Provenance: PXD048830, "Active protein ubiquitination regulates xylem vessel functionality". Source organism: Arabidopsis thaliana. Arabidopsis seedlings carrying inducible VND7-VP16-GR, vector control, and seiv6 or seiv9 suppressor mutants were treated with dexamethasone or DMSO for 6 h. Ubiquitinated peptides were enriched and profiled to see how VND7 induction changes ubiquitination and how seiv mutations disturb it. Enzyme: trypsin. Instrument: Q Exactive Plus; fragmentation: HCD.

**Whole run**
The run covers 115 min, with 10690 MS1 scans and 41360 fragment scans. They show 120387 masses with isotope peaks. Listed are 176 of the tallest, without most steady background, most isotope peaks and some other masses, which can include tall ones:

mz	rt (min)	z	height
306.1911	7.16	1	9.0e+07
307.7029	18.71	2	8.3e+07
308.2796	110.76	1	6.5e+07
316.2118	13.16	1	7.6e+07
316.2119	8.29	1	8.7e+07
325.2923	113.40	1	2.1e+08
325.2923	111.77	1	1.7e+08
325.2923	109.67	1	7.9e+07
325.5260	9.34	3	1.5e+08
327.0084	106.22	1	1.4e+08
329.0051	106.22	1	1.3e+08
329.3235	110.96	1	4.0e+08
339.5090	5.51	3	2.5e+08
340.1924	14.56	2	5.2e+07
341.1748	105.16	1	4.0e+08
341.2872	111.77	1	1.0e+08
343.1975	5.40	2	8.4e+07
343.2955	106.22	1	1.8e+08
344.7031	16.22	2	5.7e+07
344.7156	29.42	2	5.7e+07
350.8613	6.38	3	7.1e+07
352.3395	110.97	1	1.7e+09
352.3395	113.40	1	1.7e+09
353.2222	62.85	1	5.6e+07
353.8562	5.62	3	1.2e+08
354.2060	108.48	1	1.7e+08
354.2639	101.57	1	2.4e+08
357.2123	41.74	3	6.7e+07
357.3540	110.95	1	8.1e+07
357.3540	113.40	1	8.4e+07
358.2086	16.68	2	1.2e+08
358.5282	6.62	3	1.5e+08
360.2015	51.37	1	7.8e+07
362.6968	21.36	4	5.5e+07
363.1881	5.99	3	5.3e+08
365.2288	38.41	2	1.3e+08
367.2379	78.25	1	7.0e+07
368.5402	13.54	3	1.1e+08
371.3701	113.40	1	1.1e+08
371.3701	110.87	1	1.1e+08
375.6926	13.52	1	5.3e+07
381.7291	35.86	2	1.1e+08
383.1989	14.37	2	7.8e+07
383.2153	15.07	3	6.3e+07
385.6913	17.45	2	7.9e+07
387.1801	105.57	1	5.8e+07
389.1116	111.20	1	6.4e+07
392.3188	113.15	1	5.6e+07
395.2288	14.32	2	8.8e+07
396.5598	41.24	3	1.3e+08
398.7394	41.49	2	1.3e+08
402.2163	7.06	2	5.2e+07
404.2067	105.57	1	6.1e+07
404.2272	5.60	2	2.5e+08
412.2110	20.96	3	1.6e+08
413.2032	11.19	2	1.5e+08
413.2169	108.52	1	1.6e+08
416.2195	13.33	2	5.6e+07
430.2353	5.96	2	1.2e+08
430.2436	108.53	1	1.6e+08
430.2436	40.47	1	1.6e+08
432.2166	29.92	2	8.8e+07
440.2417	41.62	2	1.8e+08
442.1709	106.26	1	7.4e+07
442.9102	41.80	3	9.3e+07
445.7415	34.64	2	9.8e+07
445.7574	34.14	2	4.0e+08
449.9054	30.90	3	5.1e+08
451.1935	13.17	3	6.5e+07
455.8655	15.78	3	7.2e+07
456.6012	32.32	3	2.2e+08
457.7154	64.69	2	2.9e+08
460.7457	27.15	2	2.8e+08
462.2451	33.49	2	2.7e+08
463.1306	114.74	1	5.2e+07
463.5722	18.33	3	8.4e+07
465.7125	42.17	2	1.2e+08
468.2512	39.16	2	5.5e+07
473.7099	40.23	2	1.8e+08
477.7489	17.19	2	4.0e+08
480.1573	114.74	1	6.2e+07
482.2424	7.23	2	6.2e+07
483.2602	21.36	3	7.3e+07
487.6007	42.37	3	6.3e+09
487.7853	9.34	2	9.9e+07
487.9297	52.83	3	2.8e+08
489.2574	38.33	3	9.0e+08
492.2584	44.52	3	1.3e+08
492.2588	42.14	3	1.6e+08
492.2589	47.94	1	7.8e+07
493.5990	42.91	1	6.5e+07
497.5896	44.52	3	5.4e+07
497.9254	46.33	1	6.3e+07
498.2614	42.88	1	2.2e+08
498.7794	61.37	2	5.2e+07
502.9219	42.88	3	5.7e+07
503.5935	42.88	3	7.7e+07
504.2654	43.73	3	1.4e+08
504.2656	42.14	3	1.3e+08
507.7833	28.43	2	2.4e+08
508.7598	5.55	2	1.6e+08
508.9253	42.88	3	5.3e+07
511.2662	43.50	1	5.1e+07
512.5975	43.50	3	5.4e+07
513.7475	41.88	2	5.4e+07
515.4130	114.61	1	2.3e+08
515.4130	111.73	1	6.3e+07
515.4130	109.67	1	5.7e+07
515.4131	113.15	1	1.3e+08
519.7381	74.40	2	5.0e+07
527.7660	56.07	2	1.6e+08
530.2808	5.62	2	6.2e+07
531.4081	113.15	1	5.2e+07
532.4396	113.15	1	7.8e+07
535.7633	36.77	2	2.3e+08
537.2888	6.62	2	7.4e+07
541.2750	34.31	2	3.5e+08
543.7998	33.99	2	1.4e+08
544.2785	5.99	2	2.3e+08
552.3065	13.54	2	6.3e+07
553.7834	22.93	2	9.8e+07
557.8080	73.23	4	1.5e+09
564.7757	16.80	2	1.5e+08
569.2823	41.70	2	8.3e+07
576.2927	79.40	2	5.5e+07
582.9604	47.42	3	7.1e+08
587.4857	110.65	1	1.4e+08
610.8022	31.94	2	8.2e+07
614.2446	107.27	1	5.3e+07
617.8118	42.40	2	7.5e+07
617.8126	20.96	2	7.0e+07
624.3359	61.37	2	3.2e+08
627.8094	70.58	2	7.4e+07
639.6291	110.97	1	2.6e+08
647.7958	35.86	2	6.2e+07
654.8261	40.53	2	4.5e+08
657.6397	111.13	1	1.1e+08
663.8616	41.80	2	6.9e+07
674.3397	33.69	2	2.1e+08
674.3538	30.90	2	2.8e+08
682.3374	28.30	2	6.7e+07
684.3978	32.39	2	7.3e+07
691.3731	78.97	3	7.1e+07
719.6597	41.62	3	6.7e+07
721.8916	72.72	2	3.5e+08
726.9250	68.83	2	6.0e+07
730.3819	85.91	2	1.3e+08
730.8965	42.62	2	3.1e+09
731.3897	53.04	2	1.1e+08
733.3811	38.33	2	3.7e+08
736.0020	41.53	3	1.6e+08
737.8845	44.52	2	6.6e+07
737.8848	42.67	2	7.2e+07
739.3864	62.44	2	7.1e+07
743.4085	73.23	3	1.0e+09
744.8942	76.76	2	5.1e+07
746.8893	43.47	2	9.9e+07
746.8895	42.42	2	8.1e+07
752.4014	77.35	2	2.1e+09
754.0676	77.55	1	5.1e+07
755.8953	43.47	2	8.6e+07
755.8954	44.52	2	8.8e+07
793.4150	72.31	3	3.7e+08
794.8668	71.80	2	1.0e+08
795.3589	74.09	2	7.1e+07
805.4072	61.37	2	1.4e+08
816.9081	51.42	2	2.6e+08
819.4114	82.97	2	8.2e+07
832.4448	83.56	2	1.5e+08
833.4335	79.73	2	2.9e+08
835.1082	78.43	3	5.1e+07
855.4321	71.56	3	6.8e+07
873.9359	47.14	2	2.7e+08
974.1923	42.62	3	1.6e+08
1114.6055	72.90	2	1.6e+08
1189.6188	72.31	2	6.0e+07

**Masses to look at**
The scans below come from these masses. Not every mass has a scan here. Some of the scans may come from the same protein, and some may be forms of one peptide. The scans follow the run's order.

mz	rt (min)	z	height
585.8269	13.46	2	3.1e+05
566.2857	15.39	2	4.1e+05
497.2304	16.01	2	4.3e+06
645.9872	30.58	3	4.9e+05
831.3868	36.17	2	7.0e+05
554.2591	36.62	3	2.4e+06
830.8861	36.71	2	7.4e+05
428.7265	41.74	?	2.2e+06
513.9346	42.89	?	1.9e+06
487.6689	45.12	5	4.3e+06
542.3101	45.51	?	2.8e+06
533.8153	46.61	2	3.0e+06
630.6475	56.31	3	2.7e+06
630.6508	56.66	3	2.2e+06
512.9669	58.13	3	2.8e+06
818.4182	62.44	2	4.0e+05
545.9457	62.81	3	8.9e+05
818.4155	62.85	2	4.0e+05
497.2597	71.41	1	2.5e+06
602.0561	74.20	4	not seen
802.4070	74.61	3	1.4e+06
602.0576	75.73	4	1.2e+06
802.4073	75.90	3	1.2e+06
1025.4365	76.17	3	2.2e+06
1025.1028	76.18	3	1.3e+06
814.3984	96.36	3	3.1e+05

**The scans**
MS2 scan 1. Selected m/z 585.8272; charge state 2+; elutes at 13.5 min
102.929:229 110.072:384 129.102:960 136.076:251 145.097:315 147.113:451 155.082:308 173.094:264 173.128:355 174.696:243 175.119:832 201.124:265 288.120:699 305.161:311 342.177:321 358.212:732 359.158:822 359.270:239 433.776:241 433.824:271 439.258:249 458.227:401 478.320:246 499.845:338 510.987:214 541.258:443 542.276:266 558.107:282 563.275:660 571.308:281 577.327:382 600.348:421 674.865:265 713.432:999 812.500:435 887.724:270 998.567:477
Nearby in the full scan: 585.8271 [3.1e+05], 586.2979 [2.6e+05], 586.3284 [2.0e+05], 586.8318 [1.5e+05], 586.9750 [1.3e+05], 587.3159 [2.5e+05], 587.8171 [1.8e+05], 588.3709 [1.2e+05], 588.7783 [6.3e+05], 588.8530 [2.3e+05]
Peptide: ATDAVIK[GG]GPGK
Certainty: near certain, 99%
Identified fragments: 129.102 is y1-H2O, 145.097 is a2, 147.113 is y1, 155.082 is b2-H2O, 173.094 is b2, 288.120 is b3, 358.212 is y4, 359.158 is b4, 458.227 is b5, 571.308 is b6, 600.348 is y5, 713.432 is y6, 812.500 is y7, 998.567 is y9

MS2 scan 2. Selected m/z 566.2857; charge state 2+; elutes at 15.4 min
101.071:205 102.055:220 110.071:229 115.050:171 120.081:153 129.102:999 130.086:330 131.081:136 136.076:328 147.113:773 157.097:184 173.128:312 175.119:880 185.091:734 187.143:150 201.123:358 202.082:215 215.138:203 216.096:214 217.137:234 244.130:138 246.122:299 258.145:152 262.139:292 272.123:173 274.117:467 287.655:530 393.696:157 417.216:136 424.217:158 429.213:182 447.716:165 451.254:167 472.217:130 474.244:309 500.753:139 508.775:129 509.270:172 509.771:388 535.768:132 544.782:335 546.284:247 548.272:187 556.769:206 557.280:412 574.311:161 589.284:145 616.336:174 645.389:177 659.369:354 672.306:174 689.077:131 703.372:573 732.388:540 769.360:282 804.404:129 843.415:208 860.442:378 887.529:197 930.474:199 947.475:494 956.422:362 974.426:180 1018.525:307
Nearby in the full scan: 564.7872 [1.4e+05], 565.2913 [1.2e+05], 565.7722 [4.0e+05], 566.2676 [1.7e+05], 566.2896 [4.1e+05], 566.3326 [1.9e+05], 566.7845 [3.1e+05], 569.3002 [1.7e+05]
Peptide: [Acetyl]-AASQDK[GG]LDK
Certainty: near certain, 99%
Identified fragments: 101.071 is imm(Q), 129.102 is y1-H2O, 130.086 is y1-NH3, 147.113 is y1, 157.097 is a2, 185.091 is b2, 244.130 is a3, 262.139 is y2, 272.123 is b3, 474.244 is y7++, 500.753 is y8-H2O++, 509.771 is y8++, 557.280 is precursor-H2O++, 732.388 is y5, 843.415 is y6-NH3, 860.442 is y6, 947.475 is y7, 1018.525 is y8

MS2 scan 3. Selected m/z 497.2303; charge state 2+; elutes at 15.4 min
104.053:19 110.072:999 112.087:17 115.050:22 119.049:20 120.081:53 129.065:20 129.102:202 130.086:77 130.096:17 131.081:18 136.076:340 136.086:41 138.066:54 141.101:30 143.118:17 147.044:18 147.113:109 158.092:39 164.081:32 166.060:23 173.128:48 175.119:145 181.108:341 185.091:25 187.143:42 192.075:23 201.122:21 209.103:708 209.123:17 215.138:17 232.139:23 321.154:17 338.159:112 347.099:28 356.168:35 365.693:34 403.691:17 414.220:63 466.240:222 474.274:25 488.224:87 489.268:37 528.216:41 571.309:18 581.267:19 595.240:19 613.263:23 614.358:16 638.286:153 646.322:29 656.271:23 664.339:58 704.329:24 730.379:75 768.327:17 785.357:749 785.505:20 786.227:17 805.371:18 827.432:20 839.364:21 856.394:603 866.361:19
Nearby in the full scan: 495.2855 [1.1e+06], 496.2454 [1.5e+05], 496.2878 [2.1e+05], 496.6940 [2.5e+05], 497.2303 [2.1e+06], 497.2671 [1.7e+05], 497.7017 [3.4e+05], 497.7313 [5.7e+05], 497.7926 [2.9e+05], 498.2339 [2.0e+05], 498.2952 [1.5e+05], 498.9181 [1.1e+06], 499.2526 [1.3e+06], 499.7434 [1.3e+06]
Peptide: HAFGDQYR
Certainty: near certain, 99%
Identified fragments: 110.072 is imm(H), 112.087 is imm(R-NH3), 120.081 is imm(F), 136.076 is imm(Y), 158.092 is y1-NH3, 175.119 is y1, 181.108 is a2, 209.103 is b2, 321.154 is y2-NH3, 338.159 is b3-H2O, 356.168 is b3, 466.240 is y3, 488.224 is precursor-H2O++, 528.216 is b5, 581.267 is y4, 638.286 is y5, 656.271 is b6, 768.327 is y6-NH3, 785.357 is y6, 839.364 is y7-NH3, 856.394 is y7

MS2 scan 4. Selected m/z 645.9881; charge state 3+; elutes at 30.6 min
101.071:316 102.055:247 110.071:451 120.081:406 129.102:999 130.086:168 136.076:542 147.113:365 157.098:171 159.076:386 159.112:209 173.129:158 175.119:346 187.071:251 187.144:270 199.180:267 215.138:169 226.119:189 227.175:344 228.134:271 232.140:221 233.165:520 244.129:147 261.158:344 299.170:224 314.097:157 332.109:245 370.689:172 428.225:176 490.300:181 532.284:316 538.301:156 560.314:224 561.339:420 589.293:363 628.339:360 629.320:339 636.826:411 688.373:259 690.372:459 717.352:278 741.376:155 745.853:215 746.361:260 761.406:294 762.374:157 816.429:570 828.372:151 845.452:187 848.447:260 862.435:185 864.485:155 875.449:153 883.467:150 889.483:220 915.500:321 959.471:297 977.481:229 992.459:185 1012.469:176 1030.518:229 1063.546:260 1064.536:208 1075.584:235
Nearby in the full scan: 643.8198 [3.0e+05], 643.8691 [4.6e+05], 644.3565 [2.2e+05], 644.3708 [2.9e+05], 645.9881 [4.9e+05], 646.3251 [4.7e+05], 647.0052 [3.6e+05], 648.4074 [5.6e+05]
Peptide: DATDDKVTIESAEATK[GG]K
Certainty: near certain, 99%
Identified fragments: 102.055 is imm(E), 129.102 is y1-H2O, 130.086 is y1-NH3, 147.113 is y1, 159.076 is a2, 187.071 is b2, 314.097 is TDD-H2O internal, 332.109 is TDD internal, 490.300 is y3, 561.339 is y4, 690.372 is y5, 761.406 is y6, 828.372 is b8-H2O, 848.447 is y7, 875.449 is y15++, 959.471 is b9, 977.481 is y8

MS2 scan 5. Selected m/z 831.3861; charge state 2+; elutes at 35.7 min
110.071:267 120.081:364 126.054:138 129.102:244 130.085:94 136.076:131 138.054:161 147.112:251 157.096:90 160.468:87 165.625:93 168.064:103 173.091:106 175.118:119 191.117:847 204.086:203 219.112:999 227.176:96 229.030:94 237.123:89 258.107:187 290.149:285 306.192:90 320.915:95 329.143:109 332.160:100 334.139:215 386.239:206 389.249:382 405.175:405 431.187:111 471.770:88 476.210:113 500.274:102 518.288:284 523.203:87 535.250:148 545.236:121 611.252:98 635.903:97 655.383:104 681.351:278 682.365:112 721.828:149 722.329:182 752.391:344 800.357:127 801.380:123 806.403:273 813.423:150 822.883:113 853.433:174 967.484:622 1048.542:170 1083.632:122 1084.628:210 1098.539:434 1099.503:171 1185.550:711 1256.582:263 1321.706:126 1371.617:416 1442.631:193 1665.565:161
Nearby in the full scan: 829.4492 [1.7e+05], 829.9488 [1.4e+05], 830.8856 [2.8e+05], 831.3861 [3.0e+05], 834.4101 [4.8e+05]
Peptide: AFADASMNTAYEK[GG]K picked at isotope +1
Certainty: near certain, 99%
Identified fragments: 120.081 is imm(F), 129.102 is y1-H2O, 130.085 is y1-NH3, 136.076 is imm(Y), 147.112 is y1, 173.091 is TA internal, 191.117 is a2, 219.112 is b2, 258.107 is ADA internal, 290.149 is b3, 334.139 is FAD internal, 389.249 is y2, 405.175 is b4, 476.210 is b5, 500.274 is y3-H2O, 518.288 is y3, 535.250 is YEK[GG] internal, 545.236 is b6-H2O, 681.351 is y4, 721.828 is y12++, 722.329 is y12++ iso1, 752.391 is y5, 853.433 is y6, 967.484 is y7, 1185.550 is y9, 1256.582 is y10, 1371.617 is y11, 1442.631 is y12

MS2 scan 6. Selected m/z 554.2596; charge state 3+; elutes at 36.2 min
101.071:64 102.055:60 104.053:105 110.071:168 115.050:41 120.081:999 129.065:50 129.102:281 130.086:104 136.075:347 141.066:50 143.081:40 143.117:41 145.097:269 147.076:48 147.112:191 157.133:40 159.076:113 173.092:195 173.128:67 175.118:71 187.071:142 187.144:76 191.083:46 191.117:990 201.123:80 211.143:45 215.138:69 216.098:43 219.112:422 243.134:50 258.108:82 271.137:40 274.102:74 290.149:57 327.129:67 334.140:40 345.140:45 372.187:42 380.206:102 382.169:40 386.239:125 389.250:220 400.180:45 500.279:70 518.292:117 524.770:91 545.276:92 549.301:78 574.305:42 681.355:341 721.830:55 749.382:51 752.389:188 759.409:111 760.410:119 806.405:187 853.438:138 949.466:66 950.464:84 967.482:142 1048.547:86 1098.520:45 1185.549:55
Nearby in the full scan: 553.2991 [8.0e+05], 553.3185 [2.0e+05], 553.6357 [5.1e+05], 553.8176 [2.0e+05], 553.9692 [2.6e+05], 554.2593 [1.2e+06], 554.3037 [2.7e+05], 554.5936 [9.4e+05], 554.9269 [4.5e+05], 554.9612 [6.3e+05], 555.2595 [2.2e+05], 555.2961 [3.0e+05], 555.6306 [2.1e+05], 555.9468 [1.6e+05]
Peptide: AFADASMNTAYEK[GG]K
Certainty: near certain, 99%
Identified fragments: 102.055 is imm(E), 104.053 is imm(M), 120.081 is imm(F), 129.102 is y1-H2O, 130.086 is y1-NH3, 136.075 is imm(Y), 141.066 is AS-H2O internal, 145.097 is TA-CO internal, 147.112 is y1, 159.076 is AS internal, 173.092 is TA internal, 187.071 is AD internal, 191.117 is a2, 216.098 is NT internal, 219.112 is b2, 258.108 is ADA internal, 274.102 is DAS internal, 290.149 is b3, 334.140 is FAD internal, 345.140 is ADAS internal, 372.187 is EK[GG] internal, 389.250 is y2, 500.279 is y3-H2O, 518.292 is y3, 681.355 is y4, 721.830 is y12++, 752.389 is y5, 853.438 is y6, 949.466 is y7-H2O, 967.482 is y7, 1098.520 is y8, 1185.549 is y9

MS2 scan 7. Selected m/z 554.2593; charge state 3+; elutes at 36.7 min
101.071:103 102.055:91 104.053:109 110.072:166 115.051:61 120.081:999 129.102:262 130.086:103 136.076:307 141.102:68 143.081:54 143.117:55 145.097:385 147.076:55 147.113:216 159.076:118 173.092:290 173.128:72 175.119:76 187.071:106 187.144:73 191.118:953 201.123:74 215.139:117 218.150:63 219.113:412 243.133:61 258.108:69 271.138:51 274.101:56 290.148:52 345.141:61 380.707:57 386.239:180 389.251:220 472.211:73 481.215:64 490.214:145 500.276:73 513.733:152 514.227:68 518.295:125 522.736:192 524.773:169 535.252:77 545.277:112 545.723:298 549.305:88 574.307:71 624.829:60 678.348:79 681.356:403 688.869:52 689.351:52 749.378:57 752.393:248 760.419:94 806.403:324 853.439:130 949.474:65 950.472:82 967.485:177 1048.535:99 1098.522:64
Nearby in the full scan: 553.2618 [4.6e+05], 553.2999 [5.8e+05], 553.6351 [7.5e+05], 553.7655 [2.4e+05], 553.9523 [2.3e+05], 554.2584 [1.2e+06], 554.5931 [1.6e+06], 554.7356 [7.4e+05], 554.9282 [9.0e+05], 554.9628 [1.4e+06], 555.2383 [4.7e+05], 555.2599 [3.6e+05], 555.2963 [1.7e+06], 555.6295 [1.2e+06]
Same precursor as scan 6. Shared peaks include scan 6's y1, y2, y3, y4, y5, y6, y7 and y8.
Peptide: AFADASMNTAYEK[GG]K
Certainty: near certain, 99%
Identified fragments: 102.055 is imm(E), 104.053 is imm(M), 120.081 is imm(F), 129.102 is y1-H2O, 130.086 is y1-NH3, 136.076 is imm(Y), 145.097 is TA-CO internal, 147.113 is y1, 159.076 is AS internal, 173.092 is TA internal, 187.071 is AD internal, 191.118 is a2, 219.113 is b2, 258.108 is ADA internal, 274.101 is DAS internal, 290.148 is b3, 345.141 is ADAS internal, 389.251 is y2, 518.295 is y3, 535.252 is YEK[GG] internal, 681.356 is y4, 752.393 is y5, 853.439 is y6, 949.474 is y7-H2O, 967.485 is y7, 1098.522 is y8

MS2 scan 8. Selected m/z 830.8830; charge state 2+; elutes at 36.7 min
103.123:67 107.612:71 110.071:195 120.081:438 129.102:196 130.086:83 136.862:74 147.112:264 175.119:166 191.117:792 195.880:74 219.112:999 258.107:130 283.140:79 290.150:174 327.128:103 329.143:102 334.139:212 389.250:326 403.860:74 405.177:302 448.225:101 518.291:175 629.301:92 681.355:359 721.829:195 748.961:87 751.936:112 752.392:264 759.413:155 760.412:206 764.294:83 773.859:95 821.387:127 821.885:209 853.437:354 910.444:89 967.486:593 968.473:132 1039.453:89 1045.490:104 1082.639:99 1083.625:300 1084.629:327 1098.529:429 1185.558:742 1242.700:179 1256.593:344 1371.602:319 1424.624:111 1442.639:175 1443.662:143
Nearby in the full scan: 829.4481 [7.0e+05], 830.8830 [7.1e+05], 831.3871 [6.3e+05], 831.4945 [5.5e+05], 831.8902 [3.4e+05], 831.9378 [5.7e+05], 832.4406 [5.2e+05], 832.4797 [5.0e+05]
Same neutral mass as scan 7, in a different charge state and at about the same time. Recurring here: that scan's y1, y2, y3, y4, y5, y6, y7 and y8.
Peptide: AFADASMNTAYEK[GG]K
Certainty: near certain, 99%
Identified fragments: 120.081 is imm(F), 129.102 is y1-H2O, 130.086 is y1-NH3, 147.112 is y1, 191.117 is a2, 219.112 is b2, 258.107 is ADA internal, 290.150 is b3, 334.139 is FAD internal, 389.250 is y2, 405.177 is b4, 518.291 is y3, 681.355 is y4, 721.829 is y12++, 752.392 is y5, 821.885 is precursor-H2O++, 853.437 is y6, 967.486 is y7, 1098.529 is y8, 1185.558 is y9, 1256.593 is y10, 1371.602 is y11, 1424.624 is y12-H2O, 1442.639 is y12

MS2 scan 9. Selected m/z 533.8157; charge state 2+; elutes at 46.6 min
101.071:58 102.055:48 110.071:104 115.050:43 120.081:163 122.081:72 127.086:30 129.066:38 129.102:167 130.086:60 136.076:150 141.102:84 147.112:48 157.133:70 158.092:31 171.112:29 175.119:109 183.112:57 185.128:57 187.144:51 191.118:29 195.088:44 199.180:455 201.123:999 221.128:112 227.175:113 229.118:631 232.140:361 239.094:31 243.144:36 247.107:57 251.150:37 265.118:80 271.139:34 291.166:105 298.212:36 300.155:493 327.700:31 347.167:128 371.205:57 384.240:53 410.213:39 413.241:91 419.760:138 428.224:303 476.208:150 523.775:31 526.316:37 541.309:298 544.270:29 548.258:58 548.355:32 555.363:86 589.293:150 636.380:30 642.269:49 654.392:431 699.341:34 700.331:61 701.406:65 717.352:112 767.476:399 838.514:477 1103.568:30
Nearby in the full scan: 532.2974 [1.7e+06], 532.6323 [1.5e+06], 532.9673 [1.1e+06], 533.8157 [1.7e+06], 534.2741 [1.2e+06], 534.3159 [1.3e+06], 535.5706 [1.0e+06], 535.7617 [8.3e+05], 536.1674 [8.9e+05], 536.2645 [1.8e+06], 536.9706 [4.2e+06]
Peptide: DLALIIHGSK
Certainty: near certain, 99%
Identified fragments: 110.071 is imm(H), 129.102 is y1-H2O, 130.086 is y1-NH3, 147.112 is y1, 157.133 is LA-CO internal, 185.128 is LA internal, 195.088 is HG internal, 199.180 is LI-CO internal, 201.123 is a2, 227.175 is LI internal, 229.118 is b2, 251.150 is IH internal, 291.166 is y3, 298.212 is LAL internal, 300.155 is b3, 327.700 is y6++, 384.240 is y7++, 410.213 is y4-H2O, 413.241 is b4, 419.760 is y8++, 428.224 is y4, 541.309 is y5, 636.380 is y6-H2O, 654.392 is y6, 767.476 is y7, 838.514 is y8

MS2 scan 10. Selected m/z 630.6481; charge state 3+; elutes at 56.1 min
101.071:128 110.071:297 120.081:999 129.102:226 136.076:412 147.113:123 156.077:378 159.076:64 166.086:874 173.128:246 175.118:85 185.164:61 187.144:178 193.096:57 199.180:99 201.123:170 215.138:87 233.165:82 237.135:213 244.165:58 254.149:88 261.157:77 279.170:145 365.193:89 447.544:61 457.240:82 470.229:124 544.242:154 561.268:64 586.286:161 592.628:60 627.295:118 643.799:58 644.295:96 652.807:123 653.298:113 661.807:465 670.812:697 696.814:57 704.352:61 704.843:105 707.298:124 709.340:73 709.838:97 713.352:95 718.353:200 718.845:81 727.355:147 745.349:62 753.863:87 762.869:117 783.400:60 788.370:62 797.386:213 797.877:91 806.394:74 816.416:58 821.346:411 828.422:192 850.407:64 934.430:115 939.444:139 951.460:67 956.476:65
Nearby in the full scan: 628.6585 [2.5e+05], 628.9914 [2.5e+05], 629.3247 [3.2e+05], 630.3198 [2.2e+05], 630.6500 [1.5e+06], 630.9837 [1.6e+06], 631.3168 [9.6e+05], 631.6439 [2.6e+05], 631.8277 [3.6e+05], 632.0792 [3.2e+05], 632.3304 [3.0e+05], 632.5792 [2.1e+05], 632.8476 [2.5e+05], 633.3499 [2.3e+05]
Peptide: VHQK[GG]GGETSTNSIASIF
Certainty: near certain, 99%
Identified fragments: 101.071 is imm(Q), 110.071 is imm(H), 120.081 is imm(F), 159.076 is AS internal, 166.086 is y1, 173.128 is SI-CO internal, 201.123 is SI internal, 237.135 is b2, 261.157 is y2-H2O, 279.170 is y2, 365.193 is b3, 561.268 is b10-H2O++, 627.295 is b11++, 661.807 is b12-H2O++, 670.812 is b12++, 704.352 is b6-NH3, 718.353 is b13-H2O++, 718.845 is b13-NH3++, 727.355 is b13++, 753.863 is b14-H2O++, 762.869 is b14++, 797.386 is b15-H2O++, 797.877 is b15-NH3++, 806.394 is b15++, 850.407 is b7, 934.430 is b8-NH3, 951.460 is b8

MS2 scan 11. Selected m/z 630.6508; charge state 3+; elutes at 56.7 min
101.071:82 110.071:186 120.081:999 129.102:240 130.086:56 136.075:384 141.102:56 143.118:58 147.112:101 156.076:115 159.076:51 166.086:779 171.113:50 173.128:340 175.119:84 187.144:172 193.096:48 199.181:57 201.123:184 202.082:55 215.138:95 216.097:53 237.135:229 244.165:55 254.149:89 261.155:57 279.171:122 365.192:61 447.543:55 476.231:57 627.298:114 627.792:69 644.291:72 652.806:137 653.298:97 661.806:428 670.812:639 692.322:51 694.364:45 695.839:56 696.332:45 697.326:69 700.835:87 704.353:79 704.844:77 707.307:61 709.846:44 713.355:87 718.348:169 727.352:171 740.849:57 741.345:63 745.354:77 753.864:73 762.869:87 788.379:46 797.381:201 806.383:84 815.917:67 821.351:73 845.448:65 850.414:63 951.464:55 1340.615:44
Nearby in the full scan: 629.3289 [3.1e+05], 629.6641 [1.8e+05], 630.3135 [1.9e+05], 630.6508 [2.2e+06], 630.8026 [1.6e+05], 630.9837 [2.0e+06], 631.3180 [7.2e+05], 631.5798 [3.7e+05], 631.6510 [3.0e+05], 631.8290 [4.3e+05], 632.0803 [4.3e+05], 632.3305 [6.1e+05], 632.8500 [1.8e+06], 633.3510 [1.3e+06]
Same precursor as scan 10. The peaks in common include scan 10's b8, b11++, b12++, b13++, b14++, b15++, y1 and y2.
Peptide: VHQK[GG]GGETSTNSIASIF
Certainty: near certain, 99%
Identified fragments: 101.071 is imm(Q), 110.071 is imm(H), 120.081 is imm(F), 159.076 is AS internal, 166.086 is y1, 173.128 is SI-CO internal, 201.123 is SI internal, 202.082 is NS internal, 216.097 is TN internal, 237.135 is b2, 279.171 is y2, 365.192 is b3, 476.231 is b8++, 627.298 is b11++, 661.806 is b12-H2O++, 670.812 is b12++, 704.353 is b6-NH3, 718.348 is b13-H2O++, 727.352 is b13++, 753.864 is b14-H2O++, 762.869 is b14++, 797.381 is b15-H2O++, 806.383 is b15++, 850.414 is b7, 951.464 is b8, 1340.615 is b12

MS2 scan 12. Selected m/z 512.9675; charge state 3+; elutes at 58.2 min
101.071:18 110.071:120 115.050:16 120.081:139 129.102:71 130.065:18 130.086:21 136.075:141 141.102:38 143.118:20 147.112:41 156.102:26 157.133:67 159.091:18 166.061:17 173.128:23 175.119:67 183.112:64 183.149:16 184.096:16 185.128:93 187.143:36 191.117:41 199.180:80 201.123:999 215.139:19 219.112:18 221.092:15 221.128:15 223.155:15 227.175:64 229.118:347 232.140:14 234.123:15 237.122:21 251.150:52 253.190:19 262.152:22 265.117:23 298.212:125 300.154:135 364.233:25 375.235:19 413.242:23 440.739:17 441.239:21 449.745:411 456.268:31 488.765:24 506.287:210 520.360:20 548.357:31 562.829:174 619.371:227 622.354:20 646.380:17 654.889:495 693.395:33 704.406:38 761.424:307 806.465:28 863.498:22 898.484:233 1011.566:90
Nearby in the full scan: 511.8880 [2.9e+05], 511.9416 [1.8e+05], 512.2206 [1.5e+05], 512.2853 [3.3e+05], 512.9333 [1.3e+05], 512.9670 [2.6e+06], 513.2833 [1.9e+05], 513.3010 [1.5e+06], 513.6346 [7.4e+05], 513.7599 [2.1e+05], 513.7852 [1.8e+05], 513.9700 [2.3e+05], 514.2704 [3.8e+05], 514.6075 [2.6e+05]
Relative to scan 9, the neutral mass is about 470.26 Da heavier. Recurring here: that scan's b2, b3 and b4. Shifted by that mass, divided by the ion's charge: scan 9's y3 to 761.424 (y6 here), y4 to 898.484 (y7 here), y5 to 1011.566 (y8 here), y6++ to 562.829 (y9++ here), y7++ to 619.371 (y10++ here).
Peptide: DLALIIHGSK[GG]LSR
Certainty: near certain, 99%
Identified fragments: 110.071 is imm(H), 157.133 is LA-CO internal, 175.119 is y1, 185.128 is LA internal, 199.180 is LI-CO internal, 201.123 is a2, 223.155 is IH-CO internal, 227.175 is LI internal, 229.118 is b2, 251.150 is IH internal, 262.152 is y2, 298.212 is LAL internal, 300.154 is b3, 364.233 is IIH internal, 375.235 is y3, 413.242 is b4, 440.739 is y7-H2O++, 449.745 is y7++, 506.287 is y8++, 562.829 is y9++, 619.371 is y10++, 646.380 is y11-NH3++, 654.889 is y11++, 704.406 is y5, 761.424 is y6, 898.484 is y7, 1011.566 is y8

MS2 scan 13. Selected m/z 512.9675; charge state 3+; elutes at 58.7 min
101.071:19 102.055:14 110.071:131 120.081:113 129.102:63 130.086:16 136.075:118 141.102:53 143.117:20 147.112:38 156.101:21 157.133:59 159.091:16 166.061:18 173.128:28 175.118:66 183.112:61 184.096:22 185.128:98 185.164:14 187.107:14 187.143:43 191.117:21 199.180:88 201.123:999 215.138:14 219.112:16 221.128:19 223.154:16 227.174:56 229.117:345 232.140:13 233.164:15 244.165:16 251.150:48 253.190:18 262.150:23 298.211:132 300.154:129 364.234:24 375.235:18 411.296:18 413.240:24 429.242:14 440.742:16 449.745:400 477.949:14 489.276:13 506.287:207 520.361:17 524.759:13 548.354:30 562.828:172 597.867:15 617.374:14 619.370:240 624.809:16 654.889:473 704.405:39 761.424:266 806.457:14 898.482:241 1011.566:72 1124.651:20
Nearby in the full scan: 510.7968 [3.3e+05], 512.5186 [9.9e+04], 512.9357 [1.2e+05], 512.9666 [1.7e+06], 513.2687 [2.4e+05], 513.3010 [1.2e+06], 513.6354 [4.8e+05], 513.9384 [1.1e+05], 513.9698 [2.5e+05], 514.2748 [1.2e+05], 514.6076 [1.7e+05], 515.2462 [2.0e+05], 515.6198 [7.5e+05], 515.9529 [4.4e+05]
The same precursor as scan 12. Shared peaks include that scan's y6, y7, y7++, y8, y8++, y9++, y10++ and y11++.
Peptide: DLALIIHGSK[GG]LSR
Certainty: near certain, 99%
Identified fragments: 110.071 is imm(H), 157.133 is LA-CO internal, 175.118 is y1, 185.128 is LA internal, 199.180 is LI-CO internal, 201.123 is a2, 223.154 is IH-CO internal, 227.174 is LI internal, 229.117 is b2, 251.150 is IH internal, 262.150 is y2, 298.211 is LAL internal, 300.154 is b3, 364.234 is IIH internal, 375.235 is y3, 411.296 is LALI internal, 413.240 is b4, 440.742 is y7-H2O++, 449.745 is y7++, 506.287 is y8++, 562.828 is y9++, 617.374 is y4, 619.370 is y10++, 654.889 is y11++, 704.405 is y5, 761.424 is y6, 898.482 is y7, 1011.566 is y8, 1124.651 is y9

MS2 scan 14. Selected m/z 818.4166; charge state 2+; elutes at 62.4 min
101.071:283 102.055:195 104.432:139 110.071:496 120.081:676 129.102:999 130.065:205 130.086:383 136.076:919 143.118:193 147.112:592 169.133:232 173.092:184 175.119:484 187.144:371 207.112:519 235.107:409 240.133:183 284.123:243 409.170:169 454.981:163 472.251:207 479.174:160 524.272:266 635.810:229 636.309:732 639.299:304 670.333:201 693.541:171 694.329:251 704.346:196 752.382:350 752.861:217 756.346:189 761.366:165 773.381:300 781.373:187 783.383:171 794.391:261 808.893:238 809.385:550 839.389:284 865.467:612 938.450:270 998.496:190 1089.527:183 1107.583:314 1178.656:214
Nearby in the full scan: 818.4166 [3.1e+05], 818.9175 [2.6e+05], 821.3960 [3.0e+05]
Peptide: LDDNAK[GG]LLDFTEK
Certainty: near certain, 99%
Identified fragments: 102.055 is imm(E), 120.081 is imm(F), 129.102 is y1-H2O, 130.086 is y1-NH3, 147.112 is y1, 524.272 is y4, 639.299 is y5, 752.382 is y6, 752.861 is y12-H2O++, 865.467 is y7, 1178.656 is y9

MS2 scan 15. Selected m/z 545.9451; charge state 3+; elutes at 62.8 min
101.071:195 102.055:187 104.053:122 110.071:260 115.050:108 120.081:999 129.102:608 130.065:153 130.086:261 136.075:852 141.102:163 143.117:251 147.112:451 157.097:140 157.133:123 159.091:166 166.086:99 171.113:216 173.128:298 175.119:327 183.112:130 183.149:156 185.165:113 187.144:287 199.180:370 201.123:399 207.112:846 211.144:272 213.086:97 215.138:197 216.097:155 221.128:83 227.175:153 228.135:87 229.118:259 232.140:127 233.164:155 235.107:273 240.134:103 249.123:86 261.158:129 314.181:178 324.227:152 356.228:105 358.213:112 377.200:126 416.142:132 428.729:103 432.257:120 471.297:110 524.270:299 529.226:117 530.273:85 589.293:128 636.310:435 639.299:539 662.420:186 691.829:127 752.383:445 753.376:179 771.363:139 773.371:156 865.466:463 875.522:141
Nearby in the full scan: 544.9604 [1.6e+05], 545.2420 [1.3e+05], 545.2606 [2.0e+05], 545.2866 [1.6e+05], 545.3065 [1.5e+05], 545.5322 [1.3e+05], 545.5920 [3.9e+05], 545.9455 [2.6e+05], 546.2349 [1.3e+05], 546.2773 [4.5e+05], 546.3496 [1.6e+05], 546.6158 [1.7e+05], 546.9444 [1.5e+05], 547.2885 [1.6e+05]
Same neutral mass as scan 14, at another charge and at about the same time. The peaks in common include scan 14's y1, y4, y5, y6 and y7.
Peptide: LDDNAK[GG]LLDFTEK
Certainty: near certain, 99%
Identified fragments: 102.055 is imm(E), 120.081 is imm(F), 129.102 is y1-H2O, 130.086 is y1-NH3, 147.112 is y1, 201.123 is a2, 229.118 is b2, 377.200 is y3, 416.142 is DDNA internal, 524.270 is y4, 529.226 is b5, 639.299 is y5, 752.383 is y6, 771.363 is b6, 865.466 is y7

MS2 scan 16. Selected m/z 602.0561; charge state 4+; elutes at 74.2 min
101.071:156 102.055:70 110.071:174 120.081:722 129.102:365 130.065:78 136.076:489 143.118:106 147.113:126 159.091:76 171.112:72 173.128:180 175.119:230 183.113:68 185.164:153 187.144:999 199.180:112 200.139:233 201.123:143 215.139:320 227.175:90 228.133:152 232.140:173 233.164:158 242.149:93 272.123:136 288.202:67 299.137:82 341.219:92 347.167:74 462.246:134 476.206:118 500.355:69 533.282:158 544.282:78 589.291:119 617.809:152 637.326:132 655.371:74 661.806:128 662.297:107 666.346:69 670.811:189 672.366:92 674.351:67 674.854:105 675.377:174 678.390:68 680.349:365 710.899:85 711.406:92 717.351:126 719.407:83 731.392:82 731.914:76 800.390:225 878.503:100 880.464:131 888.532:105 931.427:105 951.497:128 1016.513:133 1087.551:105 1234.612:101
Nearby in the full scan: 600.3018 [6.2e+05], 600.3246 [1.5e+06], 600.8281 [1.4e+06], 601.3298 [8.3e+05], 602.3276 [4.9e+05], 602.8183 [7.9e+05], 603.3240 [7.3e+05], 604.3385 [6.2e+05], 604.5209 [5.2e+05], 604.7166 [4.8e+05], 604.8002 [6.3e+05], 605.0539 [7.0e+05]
Peptide: VHQK[GG]GGETSTNSIASIFAWTR picked at isotope +1
Certainty: very likely, 90%
Identified fragments: 101.071 is imm(Q), 102.055 is imm(E), 110.071 is imm(H), 120.081 is imm(F), 159.091 is imm(W), 175.119 is y1, 462.246 is y3, 533.282 is y4, 661.806 is b12-H2O++, 662.297 is b12-NH3++, 670.811 is b12++, 674.854 is y12-H2O++, 680.349 is y5, 880.464 is y7, 951.497 is y8

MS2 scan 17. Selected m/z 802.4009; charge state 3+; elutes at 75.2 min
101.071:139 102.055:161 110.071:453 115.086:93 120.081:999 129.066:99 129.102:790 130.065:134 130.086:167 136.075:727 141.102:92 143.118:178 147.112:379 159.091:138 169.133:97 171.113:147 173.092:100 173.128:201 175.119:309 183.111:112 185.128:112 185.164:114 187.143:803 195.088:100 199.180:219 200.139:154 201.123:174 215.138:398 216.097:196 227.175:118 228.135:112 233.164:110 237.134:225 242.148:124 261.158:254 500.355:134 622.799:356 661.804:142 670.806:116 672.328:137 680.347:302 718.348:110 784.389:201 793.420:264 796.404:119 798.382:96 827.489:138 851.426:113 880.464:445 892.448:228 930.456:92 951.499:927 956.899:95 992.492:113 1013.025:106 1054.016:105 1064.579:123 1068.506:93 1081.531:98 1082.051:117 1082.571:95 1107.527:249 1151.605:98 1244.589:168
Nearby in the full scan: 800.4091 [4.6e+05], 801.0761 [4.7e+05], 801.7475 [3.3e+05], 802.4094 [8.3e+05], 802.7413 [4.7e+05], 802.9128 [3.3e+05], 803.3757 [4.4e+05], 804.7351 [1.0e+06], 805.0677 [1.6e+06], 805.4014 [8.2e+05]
Peptide: VHQK[GG]GGETSTNSIASIFAWTR picked at isotope +1
Certainty: toss-up, 45%
Close rivals: VHQK[GG]GGETSTN[Deamidated]SIASIFAWTR (long shot, 35%); VHQ[Deamidated]K[GG]GGETSTNSIASIFAWTR (long shot, 5%)
Identified fragments for the leading candidate: 101.071 is imm(Q), 102.055 is imm(E), 110.071 is imm(H), 120.081 is imm(F), 159.091 is imm(W), 175.119 is y1, 237.134 is b2, 661.804 is b12-H2O++, 670.806 is b12++, 680.347 is y5, 718.348 is b13-H2O++, 793.420 is y6, 796.404 is precursor-NH3+++, 880.464 is y7, 951.499 is y8, 1064.579 is y9, 1151.605 is y10

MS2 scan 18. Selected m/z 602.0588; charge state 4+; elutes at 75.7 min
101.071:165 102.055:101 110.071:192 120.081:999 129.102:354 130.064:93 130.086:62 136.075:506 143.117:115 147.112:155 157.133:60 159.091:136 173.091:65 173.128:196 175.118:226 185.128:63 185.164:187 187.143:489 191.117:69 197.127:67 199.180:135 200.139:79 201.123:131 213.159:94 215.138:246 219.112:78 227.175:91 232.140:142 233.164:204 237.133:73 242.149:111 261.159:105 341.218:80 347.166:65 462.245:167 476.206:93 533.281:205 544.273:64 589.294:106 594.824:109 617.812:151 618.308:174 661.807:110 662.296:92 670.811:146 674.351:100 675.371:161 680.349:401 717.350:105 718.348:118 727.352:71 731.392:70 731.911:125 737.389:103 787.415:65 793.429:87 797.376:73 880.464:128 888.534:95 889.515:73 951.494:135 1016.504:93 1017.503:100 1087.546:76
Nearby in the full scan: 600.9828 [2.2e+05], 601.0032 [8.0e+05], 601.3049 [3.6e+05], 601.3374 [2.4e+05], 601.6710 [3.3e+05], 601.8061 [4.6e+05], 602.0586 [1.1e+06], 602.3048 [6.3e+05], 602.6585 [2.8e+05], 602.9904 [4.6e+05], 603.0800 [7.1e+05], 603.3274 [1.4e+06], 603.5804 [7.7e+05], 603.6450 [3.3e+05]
Peptide: VHQK[GG]GGETSTNSIASIFAWTR picked at isotope +1
Certainty: very likely, 90%
Identified fragments: 101.071 is imm(Q), 102.055 is imm(E), 110.071 is imm(H), 120.081 is imm(F), 159.091 is imm(W), 175.118 is y1, 237.133 is b2, 462.245 is y3, 533.281 is y4, 661.807 is b12-H2O++, 662.296 is b12-NH3++, 670.811 is b12++, 680.349 is y5, 718.348 is b13-H2O++, 727.352 is b13++, 793.429 is y6, 797.376 is b15-H2O++, 880.464 is y7, 951.494 is y8

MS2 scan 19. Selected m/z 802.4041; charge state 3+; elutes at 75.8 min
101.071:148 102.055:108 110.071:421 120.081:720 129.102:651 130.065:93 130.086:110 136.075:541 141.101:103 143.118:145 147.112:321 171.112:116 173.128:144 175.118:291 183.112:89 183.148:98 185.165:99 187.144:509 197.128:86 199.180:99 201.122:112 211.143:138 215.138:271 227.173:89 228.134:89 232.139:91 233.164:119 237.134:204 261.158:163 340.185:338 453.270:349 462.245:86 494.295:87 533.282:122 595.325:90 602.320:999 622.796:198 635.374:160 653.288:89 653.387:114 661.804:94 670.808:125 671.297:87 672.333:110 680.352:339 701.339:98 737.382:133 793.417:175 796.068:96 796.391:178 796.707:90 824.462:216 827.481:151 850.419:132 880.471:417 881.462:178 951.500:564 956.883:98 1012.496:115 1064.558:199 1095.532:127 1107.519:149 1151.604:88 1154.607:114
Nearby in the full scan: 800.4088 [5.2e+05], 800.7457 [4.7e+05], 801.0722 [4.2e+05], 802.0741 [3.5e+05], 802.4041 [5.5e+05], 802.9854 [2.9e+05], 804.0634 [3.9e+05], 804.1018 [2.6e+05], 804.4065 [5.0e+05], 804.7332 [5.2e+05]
Peptide: VHQK[GG]GGETSTNSIASIFAWTR picked at isotope +1
Certainty: very likely, 90%
Close rivals: VHQK[GG]GGETSTN[Deamidated]SIASIFAWTR (long shot, 5%)
Identified fragments for the leading candidate: 101.071 is imm(Q), 102.055 is imm(E), 110.071 is imm(H), 120.081 is imm(F), 175.118 is y1, 237.134 is b2, 462.245 is y3, 533.282 is y4, 661.804 is b12-H2O++, 670.808 is b12++, 680.352 is y5, 796.068 is precursor-H2O+++, 796.391 is precursor-NH3+++, 850.419 is b7, 880.471 is y7, 951.500 is y8, 1151.604 is y10

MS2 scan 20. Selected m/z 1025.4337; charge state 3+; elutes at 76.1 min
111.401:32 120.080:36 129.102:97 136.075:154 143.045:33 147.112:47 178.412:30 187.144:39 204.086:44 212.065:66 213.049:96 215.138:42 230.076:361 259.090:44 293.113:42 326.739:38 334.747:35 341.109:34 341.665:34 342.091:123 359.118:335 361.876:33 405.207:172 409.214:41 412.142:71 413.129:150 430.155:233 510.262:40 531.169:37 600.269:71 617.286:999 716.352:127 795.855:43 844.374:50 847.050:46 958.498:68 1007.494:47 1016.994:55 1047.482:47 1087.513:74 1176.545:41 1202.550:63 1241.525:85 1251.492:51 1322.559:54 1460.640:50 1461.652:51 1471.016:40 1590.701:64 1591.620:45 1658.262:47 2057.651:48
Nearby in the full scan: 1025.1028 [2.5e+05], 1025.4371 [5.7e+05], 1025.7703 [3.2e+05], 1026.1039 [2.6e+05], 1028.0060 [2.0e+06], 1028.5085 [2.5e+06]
Peptide: DNEAYEEELLDYEEEDEK[GG]VPDSGNK picked at isotope +1
Certainty: very likely, 90%
Identified fragments: 129.102 is y1-H2O, 136.075 is imm(Y), 147.112 is y1, 212.065 is b2-H2O, 213.049 is b2-NH3, 230.076 is b2, 259.090 is EE internal, 293.113 is YE internal, 341.109 is b3-H2O, 342.091 is b3-NH3, 359.118 is b3, 405.207 is y4, 412.142 is b4-H2O, 413.129 is b4-NH3, 430.155 is b4, 617.286 is y6, 716.352 is y7, 958.498 is y8, 1047.482 is y17++, 1202.550 is y10, 1322.559 is y21++, 1460.640 is y12, 1461.652 is y12 iso1

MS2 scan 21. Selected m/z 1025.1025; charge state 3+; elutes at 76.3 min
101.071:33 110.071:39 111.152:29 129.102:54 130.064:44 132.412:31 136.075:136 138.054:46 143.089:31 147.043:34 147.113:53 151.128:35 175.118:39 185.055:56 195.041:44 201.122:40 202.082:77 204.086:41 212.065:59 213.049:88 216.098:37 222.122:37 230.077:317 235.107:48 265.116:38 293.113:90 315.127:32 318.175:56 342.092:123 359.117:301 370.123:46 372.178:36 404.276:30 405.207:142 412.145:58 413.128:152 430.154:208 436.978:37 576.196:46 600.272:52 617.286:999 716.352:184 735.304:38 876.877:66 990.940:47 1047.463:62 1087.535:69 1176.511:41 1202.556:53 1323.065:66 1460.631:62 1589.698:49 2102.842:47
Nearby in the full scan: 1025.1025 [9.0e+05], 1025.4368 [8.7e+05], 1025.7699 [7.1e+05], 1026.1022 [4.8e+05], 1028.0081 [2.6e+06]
Peptide: DNEAYEEELLDYEEEDEK[GG]VPDSGNK
Certainty: near certain, 99%
Identified fragments: 129.102 is y1-H2O, 136.075 is imm(Y), 147.113 is y1, 202.082 is a2, 212.065 is b2-H2O, 213.049 is b2-NH3, 230.077 is b2, 235.107 is AY internal, 265.116 is YE-CO internal, 293.113 is YE internal, 315.127 is NEA internal, 318.175 is y3, 342.092 is b3-NH3, 359.117 is b3, 405.207 is y4, 412.145 is b4-H2O, 413.128 is b4-NH3, 430.154 is b4, 576.196 is b5-NH3, 617.286 is y6, 716.352 is y7, 876.877 is y14++, 990.940 is y16++, 1047.463 is y17++, 1087.535 is y9, 1176.511 is y19++, 1202.556 is y10, 1460.631 is y12, 1589.698 is y13

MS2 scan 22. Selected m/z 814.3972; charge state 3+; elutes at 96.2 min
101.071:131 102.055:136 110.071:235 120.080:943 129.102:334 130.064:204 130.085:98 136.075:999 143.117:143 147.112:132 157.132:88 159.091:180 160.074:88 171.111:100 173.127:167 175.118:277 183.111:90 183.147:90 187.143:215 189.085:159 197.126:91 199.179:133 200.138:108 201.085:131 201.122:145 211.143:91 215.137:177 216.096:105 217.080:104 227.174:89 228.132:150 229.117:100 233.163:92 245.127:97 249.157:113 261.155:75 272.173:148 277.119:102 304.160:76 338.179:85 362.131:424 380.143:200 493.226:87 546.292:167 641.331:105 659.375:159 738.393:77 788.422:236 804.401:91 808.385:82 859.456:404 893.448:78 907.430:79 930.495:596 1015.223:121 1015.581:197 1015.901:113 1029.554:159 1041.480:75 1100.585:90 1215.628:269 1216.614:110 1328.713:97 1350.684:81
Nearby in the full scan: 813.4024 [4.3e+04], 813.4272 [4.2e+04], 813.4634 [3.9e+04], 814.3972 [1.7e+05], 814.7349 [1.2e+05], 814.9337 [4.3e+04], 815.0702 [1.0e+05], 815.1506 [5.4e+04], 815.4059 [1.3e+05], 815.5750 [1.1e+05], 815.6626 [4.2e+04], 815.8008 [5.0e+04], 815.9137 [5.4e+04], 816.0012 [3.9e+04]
Peptide: DTYLNTEEFIDAVAAELK[GG]ER
Certainty: near certain, 99%
Identified fragments: 102.055 is imm(E), 120.080 is imm(F), 136.075 is imm(Y), 143.117 is AV-CO internal, 171.111 is AV internal, 175.118 is y1, 189.085 is a2, 200.138 is LN-CO internal, 201.085 is AE internal, 201.122 is ID-CO internal, 216.096 is NT internal, 217.080 is b2, 228.132 is LN internal, 229.117 is ID internal, 277.119 is EF internal, 304.160 is y2, 362.131 is b3-H2O, 380.143 is b3, 493.226 is b4, 546.292 is y3, 659.375 is y4, 738.393 is y12++, 788.422 is y5, 808.385 is precursor-H2O+++, 859.456 is y6, 930.495 is y7, 1029.554 is y8, 1100.585 is y9, 1215.628 is y10, 1328.713 is y11

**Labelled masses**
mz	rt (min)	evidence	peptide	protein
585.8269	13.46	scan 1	ATDAVIK[GG]GPGK	CICDH
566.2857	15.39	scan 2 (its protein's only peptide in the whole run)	[Acetyl]-AASQDK[GG]LDK	hypothetical protein (A0A7G2E628) (rests on one peptide)
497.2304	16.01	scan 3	HAFGDQYR	CICDH (or a close relative)
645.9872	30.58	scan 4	DATDDKVTIESAEATK[GG]K	CICDH
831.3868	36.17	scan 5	AFADASMNTAYEK[GG]K picked at isotope +1	CICDH
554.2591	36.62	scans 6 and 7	AFADASMNTAYEK[GG]K	CICDH
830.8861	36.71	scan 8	AFADASMNTAYEK[GG]K	CICDH
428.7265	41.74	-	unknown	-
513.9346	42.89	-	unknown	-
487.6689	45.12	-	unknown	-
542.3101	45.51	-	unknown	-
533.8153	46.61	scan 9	DLALIIHGSK	CICDH
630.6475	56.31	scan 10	VHQK[GG]GGETSTNSIASIF	CICDH (or a close relative)
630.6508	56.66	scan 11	VHQK[GG]GGETSTNSIASIF	CICDH (or a close relative)
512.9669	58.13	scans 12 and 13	DLALIIHGSK[GG]LSR	CICDH
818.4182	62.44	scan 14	LDDNAK[GG]LLDFTEK	CICDH
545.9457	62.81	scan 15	LDDNAK[GG]LLDFTEK	CICDH
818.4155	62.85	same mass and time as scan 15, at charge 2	LDDNAK[GG]LLDFTEK	CICDH
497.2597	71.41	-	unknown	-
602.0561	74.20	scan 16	VHQK[GG]GGETSTNSIASIFAWTR picked at isotope +1	CICDH
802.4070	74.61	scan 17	VHQK[GG]GGETSTNSIASIFAWTR picked at isotope +1 (uncertain)	CICDH
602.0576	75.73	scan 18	VHQK[GG]GGETSTNSIASIFAWTR picked at isotope +1	CICDH
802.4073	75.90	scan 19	VHQK[GG]GGETSTNSIASIFAWTR picked at isotope +1	CICDH
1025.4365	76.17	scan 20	DNEAYEEELLDYEEEDEK[GG]VPDSGNK picked at isotope +1	RH56
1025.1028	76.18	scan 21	DNEAYEEELLDYEEEDEK[GG]VPDSGNK	RH56
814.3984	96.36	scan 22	DTYLNTEEFIDAVAAELK[GG]ER	CICDH

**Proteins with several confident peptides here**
- Scans 1, 3, 4, 5, 6, 7, 8, 9, 10, 11, 12, 13, 14, 15, 16, 17, 18, 19 and 22: 10 peptides of Cytosolic isocitrate dehydrogenase [NADP] (CICDH, Q9SRZ6). These scans cover residues 52-68, 135-153, 191-204, 318-338, 346-358 and 375-407 of its 410 residues. 2 of the peptides could also come from a close relative.